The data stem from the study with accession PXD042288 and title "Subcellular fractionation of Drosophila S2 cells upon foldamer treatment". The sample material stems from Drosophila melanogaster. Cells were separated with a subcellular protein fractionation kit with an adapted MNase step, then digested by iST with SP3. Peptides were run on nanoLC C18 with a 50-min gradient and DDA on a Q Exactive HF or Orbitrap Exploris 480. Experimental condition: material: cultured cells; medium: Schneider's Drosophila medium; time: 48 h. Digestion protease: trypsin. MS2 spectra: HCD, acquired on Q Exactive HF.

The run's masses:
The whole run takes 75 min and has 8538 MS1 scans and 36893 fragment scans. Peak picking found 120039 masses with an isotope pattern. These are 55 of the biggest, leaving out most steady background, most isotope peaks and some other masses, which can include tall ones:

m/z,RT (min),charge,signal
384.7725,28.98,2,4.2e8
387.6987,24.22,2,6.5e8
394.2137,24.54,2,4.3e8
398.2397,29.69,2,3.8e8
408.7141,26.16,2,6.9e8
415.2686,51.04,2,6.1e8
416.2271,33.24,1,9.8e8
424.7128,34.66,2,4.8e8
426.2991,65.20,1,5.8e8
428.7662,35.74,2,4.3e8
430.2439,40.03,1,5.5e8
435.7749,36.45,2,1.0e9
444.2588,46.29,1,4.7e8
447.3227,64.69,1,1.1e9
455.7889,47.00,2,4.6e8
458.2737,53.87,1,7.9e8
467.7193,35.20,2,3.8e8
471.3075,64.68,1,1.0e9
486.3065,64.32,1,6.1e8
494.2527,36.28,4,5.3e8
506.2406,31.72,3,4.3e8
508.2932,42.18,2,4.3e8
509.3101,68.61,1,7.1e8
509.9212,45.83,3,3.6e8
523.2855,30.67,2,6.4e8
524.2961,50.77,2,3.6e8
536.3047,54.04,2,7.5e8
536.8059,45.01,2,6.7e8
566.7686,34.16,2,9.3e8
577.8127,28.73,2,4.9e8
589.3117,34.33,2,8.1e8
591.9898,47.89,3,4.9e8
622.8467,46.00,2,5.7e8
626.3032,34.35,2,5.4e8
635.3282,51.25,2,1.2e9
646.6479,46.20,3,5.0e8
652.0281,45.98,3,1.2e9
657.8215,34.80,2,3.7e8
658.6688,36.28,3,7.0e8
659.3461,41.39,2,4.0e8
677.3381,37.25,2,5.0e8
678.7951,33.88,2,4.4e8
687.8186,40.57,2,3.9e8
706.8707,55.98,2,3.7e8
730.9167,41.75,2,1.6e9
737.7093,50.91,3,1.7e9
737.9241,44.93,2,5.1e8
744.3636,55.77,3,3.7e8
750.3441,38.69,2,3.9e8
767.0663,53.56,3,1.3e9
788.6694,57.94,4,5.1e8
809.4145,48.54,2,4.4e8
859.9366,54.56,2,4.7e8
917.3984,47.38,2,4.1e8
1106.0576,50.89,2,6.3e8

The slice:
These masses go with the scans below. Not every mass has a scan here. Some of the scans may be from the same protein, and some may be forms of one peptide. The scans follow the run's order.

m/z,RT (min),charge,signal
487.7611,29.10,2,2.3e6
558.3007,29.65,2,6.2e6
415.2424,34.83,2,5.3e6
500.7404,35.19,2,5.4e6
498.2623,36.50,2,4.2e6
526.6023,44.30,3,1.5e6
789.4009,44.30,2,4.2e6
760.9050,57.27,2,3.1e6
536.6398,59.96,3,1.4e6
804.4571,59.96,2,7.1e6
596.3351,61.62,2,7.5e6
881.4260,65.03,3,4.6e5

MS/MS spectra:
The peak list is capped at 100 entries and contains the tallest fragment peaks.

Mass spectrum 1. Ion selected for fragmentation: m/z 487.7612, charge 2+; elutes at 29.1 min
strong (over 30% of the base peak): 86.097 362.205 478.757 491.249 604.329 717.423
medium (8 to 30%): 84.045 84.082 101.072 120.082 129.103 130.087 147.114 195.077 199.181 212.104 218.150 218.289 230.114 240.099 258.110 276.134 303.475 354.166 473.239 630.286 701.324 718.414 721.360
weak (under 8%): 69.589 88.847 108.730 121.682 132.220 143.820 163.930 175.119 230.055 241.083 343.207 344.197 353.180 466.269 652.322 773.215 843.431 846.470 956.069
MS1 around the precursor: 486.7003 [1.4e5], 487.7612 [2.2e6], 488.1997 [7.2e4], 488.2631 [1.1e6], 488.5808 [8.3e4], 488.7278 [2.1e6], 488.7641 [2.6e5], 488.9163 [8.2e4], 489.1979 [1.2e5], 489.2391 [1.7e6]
Peak identities: 147.114 = y1, 218.150 = y2, 362.205 = y4, 491.249 = y5, 604.329 = y6, 717.423 = y7, 846.470 = y8, 258.110 = b2, 129.103 = y1-H2O, 130.087 = y1-NH3, 344.197 = y4-H2O, 473.239 = y5-H2O, 240.099 = b2-H2O, 241.083 = b2-NH3, 353.180 = b3-H2O, 354.166 = b3-NH3, 466.269 = b4-H2O, 652.322 = b6-H2O, 101.072 = a1, 230.114 = a2, 478.757 = prec-H2O++, 84.045 = Imm-E-H2O, 84.082 = Imm-K-NH3, 86.097 = Imm-L/I
Interpretation: QELLEGSAK
ID confidence: secure
Other contenders: none

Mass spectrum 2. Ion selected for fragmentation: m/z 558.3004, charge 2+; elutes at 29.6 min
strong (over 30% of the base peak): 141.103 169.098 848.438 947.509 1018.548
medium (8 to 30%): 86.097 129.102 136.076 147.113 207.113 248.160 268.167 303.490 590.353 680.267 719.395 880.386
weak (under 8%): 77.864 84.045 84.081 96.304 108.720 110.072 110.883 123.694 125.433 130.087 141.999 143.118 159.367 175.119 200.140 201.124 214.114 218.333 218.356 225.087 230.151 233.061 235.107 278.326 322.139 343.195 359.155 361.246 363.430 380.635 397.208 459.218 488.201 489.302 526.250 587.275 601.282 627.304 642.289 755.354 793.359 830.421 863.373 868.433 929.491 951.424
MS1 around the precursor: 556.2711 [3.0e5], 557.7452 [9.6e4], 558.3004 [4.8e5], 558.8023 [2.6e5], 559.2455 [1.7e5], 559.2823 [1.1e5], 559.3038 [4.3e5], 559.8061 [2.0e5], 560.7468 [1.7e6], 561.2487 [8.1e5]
Peak identities: 147.113 = y1, 248.160 = y2, 361.246 = y3, 489.302 = y4, 590.353 = y5, 719.395 = y6, 848.438 = y7, 947.509 = y8, 1018.548 = y9, 169.098 = b2, 268.167 = b3, 397.208 = b4, 526.250 = b5, 627.304 = b6, 755.354 = b7, 868.433 = b8, 129.102 = y1-H2O, 130.087 = y1-NH3, 230.151 = y2-H2O, 830.421 = y7-H2O, 929.491 = y8-H2O, 141.103 = a2, 359.155 = int ETQ, 488.201 = int EETQ, 84.045 = Imm-E-H2O, 84.081 = Imm-K-NH3, 86.097 = Imm-L/I
Interpretation: PAVEETQITK
ID confidence: secure
Other contenders: none

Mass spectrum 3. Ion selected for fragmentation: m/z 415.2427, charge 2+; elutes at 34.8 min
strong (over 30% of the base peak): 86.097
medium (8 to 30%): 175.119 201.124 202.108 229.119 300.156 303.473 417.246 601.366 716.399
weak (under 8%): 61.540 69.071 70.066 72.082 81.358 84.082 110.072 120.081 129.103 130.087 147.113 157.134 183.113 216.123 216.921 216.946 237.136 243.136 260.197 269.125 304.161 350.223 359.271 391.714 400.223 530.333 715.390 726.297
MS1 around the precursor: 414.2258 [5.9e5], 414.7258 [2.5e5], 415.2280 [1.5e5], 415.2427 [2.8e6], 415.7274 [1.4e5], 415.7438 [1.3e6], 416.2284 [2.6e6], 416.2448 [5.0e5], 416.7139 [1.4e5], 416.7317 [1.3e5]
Peak identities: 175.119 = y1, 304.161 = y2, 417.246 = y3, 530.333 = y4, 601.366 = y5, 716.399 = y6, 229.119 = b2, 300.156 = b3, 400.223 = y3-NH3, 201.124 = a2, 243.136 = int IE, 86.097 = Imm-L/I
Interpretation: IDAIIER
ID confidence: secure
Other contenders: none

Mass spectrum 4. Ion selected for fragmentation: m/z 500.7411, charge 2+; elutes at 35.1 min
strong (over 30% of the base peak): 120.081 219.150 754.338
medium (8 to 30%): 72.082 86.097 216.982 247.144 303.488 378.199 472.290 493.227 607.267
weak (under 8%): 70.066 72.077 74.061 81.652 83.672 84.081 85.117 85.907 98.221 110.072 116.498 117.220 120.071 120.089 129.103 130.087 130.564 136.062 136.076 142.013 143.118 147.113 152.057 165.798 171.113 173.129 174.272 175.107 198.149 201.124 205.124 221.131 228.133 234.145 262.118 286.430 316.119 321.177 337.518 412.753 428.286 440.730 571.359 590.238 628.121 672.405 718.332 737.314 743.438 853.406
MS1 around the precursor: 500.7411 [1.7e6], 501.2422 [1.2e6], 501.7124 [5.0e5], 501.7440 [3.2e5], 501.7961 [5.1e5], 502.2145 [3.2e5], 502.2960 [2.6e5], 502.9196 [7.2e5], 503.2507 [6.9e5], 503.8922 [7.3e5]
Peak identities: 147.113 = y1, 234.145 = y2, 321.177 = y3, 378.199 = y4, 493.227 = y5, 607.267 = y6, 754.338 = y7, 853.406 = y8, 247.144 = b2, 129.103 = y1-H2O, 130.087 = y1-NH3, 590.238 = y6-NH3, 737.314 = y7-NH3, 219.150 = a2, 262.118 = int FN, 72.082 = Imm-V, 84.081 = Imm-K-NH3, 120.081 = Imm-F
Interpretation: FVFNDGSSK
ID confidence: secure
Other contenders: none

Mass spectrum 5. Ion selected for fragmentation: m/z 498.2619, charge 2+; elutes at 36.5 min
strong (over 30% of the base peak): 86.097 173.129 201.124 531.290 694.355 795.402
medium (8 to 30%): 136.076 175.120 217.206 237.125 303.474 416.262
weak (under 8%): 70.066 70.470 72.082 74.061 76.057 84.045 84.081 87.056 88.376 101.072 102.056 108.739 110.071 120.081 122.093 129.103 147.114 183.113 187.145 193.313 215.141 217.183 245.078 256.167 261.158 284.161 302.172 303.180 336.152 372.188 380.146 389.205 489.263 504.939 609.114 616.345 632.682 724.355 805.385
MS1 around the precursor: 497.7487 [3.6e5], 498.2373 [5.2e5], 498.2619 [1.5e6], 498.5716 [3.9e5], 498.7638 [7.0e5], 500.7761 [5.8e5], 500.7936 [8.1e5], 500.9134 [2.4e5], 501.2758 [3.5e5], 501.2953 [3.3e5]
Peak identities: 175.120 = y1, 303.180 = y2, 416.262 = y3, 531.290 = y4, 694.355 = y5, 795.402 = y6, 201.124 = b2, 302.172 = b3, 183.113 = b2-H2O, 284.161 = b3-H2O, 173.129 = a2, 489.263 = prec-H2O++, 187.145 = int LT-CO, 215.141 = int LT, 380.146 = int TYD, 74.061 = Imm-T, 84.045 = Imm-Q-NH3, 86.097 = Imm-L/I, 101.072 = Imm-Q, 136.076 = Imm-Y
Interpretation: SLTYDLQR
ID confidence: secure
Other contenders: none

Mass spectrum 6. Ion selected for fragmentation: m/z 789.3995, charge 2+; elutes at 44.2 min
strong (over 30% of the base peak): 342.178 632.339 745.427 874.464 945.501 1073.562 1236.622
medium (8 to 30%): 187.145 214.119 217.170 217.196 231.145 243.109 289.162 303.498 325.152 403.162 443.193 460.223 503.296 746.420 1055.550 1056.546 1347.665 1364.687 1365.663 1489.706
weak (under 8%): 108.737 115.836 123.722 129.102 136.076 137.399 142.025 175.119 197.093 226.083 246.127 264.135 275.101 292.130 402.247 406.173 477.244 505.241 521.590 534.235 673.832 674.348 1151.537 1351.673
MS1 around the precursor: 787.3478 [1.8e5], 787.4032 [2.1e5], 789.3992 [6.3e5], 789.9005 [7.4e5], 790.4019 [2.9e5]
Peak identities: 175.119 = y1, 289.162 = y2, 402.247 = y3, 503.296 = y4, 632.339 = y5, 745.427 = y6, 874.464 = y7, 945.501 = y8, 1073.562 = y9, 1236.622 = y10, 1364.687 = y11, 214.119 = b2, 342.178 = b3, 505.241 = b4, 1055.550 = y9-H2O, 1056.546 = y9-NH3, 1347.665 = y11-NH3, 197.093 = b2-NH3, 325.152 = b3-NH3, 477.244 = a4, 243.109 = int NQ, 264.135 = int QY-CO, 292.130 = int QY, 406.173 = int NQY, 534.235 = int NQYQ, 136.076 = Imm-Y
Interpretation: VNQYQAEIETLNR
ID confidence: secure
Other contenders: none

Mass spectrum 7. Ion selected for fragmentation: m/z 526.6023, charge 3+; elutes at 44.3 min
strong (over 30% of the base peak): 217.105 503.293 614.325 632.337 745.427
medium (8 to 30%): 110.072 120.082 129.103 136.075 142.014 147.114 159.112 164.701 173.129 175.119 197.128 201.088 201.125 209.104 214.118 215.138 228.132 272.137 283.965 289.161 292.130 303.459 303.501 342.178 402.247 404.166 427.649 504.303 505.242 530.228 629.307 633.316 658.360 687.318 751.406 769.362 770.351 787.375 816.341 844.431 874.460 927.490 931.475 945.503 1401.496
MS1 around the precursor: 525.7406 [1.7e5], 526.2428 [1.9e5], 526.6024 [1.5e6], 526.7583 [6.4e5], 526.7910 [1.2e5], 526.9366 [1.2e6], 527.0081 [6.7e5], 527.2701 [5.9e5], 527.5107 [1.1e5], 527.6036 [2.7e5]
Same neutral mass as scan 6, in a different charge state and at about the same time. The peaks in common include scan 6's y1, y2, y3, y4, y5, y6, y7 and y8.
Peak identities: 175.119 = y1, 289.161 = y2, 402.247 = y3, 503.293 = y4, 632.337 = y5, 745.427 = y6, 874.460 = y7, 945.503 = y8, 214.118 = b2, 342.178 = b3, 505.242 = b4, 272.137 = y2-NH3, 614.325 = y5-H2O, 927.490 = y8-H2O, 687.318 = b6-NH3, 816.341 = b7-NH3, 197.128 = int TL-H2O, 201.088 = int AE, 215.138 = int TL, 292.130 = int QY, 136.075 = Imm-Y
Interpretation: VNQYQAEIETLNR
ID confidence: secure
Other contenders: none

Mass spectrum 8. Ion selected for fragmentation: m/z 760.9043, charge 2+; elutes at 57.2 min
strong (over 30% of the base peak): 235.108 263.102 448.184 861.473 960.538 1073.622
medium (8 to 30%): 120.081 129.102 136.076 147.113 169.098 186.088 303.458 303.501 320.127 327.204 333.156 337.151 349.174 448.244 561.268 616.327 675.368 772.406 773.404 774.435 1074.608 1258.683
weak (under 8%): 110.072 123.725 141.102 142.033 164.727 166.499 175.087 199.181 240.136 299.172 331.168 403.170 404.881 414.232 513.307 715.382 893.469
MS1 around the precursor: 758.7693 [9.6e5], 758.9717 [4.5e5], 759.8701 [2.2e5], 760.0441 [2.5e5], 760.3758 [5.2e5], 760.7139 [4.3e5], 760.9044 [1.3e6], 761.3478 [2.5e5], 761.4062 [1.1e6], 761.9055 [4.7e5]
Peak identities: 147.113 = y1, 349.174 = y3, 448.244 = y4, 675.368 = y6, 774.435 = y7, 861.473 = y8, 960.538 = y9, 1073.622 = y10, 1258.683 = y12, 263.102 = b2, 320.127 = b3, 448.184 = b4, 561.268 = b5, 129.102 = y1-H2O, 235.108 = a2, 186.088 = int GQ, 299.172 = int GQI, 327.204 = int VNI, 333.156 = int FGQ, 120.081 = Imm-F
Interpretation: DFGQIVSVNIVSDK
ID confidence: secure
Other contenders: none

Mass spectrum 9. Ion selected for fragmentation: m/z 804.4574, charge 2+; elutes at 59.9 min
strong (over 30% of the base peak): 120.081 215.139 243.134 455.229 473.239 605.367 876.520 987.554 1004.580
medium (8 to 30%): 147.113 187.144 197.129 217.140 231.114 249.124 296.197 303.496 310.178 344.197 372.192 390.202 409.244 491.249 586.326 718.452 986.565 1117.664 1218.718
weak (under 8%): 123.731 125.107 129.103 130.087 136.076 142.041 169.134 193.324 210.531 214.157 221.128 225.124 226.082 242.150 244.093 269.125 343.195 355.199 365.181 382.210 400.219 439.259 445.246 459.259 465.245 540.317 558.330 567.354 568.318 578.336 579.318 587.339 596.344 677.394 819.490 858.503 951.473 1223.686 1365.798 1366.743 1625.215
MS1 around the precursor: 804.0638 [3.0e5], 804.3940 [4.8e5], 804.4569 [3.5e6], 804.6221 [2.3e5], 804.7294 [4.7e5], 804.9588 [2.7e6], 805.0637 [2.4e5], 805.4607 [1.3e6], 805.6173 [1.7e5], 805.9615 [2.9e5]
Peak identities: 147.113 = y1, 310.178 = y2, 409.244 = y3, 605.367 = y5, 718.452 = y6, 819.490 = y7, 876.520 = y8, 1004.580 = y9, 1117.664 = y10, 1218.718 = y11, 243.134 = b2, 390.202 = b3, 491.249 = b4, 129.103 = y1-H2O, 130.087 = y1-NH3, 858.503 = y8-H2O, 986.565 = y9-H2O, 987.554 = y9-NH3, 225.124 = b2-H2O, 372.192 = b3-H2O, 473.239 = b4-H2O, 586.326 = b5-H2O, 215.139 = a2, 169.134 = int PV-CO, 197.129 = int PV, 214.157 = int IQ-CO, 221.128 = int FT-CO, 231.114 = int FT-H2O, 242.150 = int IQ, 249.124 = int FT, 296.197 = int PVV, 400.219 = int TIQG, 459.259 = int PVVY, 120.081 = Imm-F, 136.076 = Imm-Y
Interpretation: ELFTIQGTIPVVYK
ID confidence: secure
Other contenders: none

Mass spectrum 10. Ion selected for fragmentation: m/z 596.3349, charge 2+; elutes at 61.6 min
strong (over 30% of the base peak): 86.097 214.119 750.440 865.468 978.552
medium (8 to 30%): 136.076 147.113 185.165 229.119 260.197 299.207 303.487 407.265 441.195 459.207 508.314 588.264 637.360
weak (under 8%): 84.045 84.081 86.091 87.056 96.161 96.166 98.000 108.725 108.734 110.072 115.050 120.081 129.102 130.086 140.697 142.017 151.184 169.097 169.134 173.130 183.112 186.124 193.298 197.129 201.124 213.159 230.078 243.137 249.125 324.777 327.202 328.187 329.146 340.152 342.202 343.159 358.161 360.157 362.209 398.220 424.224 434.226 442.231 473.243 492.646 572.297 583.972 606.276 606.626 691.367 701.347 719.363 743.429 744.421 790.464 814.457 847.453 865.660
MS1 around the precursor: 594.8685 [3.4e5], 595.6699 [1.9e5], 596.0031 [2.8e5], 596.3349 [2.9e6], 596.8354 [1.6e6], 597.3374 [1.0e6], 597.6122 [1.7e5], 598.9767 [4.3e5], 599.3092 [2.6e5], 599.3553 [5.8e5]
Peak identities: 147.113 = y1, 260.197 = y2, 407.265 = y3, 508.314 = y4, 637.360 = y5, 750.440 = y6, 865.468 = y7, 978.552 = y8, 115.050 = b2, 214.119 = b3, 327.202 = b4, 442.231 = b5, 129.102 = y1-H2O, 130.086 = y1-NH3, 847.453 = y7-H2O, 424.224 = b5-H2O, 87.056 = a2, 186.124 = a3, 299.207 = a4, 185.165 = int VI-CO, 201.124 = int ID-CO, 213.159 = int VI, 229.119 = int ID, 249.125 = int TF, 328.187 = int VID, 340.152 = int DLE-H2O, 342.202 = int IDL, 358.161 = int DLE, 362.209 = int TFL, 459.207 = int DLET, 84.045 = Imm-E-H2O, 84.081 = Imm-K-NH3, 86.097 = Imm-L/I, 120.081 = Imm-F
Interpretation: GGVIDLETFLK
ID confidence: secure
Other contenders: none

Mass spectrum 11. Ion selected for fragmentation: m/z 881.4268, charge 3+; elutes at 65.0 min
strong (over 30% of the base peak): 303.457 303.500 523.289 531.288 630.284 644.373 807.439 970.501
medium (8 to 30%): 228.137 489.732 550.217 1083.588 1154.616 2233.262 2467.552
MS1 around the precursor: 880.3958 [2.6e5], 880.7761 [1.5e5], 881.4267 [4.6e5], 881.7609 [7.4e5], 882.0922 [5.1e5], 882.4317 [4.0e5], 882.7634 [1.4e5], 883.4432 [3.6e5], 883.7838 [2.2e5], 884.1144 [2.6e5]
Peak identities: 531.288 = y5, 644.373 = y6, 807.439 = y7, 970.501 = y8, 1083.588 = y9, 1154.616 = y10, 523.289 = b5, 228.137 = int LN
Interpretation: [Gln->pyro-Glu]-QLLNAYADEAATEDAIYYLGEGLR
ID confidence: probable
Other contenders: none

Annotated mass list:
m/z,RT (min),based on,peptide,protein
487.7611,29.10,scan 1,QELLEGSAK,TSG101
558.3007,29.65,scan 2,PAVEETQITK,TSG101
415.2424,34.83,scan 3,IDAIIER,TSG101
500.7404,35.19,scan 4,FVFNDGSSK,TSG101
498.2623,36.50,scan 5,SLTYDLQR,TSG101
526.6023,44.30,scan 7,VNQYQAEIETLNR,TSG101
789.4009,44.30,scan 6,VNQYQAEIETLNR,TSG101
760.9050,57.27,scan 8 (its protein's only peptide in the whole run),DFGQIVSVNIVSDK,Hrb87F (rests on one peptide)
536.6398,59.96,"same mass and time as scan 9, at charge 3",ELFTIQGTIPVVYK,TSG101
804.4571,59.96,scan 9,ELFTIQGTIPVVYK,TSG101
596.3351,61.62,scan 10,GGVIDLETFLK,TSG101
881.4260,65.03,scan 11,[Gln->pyro-Glu]-QLLNAYADEAATEDAIYYLGEGLR,TSG101

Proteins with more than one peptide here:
- Scans 1, 2, 3, 4, 5, 6, 7, 9, 10 and 11: 9 peptides of Tumor suppressor protein 101 (TSG101, Q9VVA7). These scans cover residues 2-11, 35-65, 267-279, 282-297 and 347-381 of its 408 residues.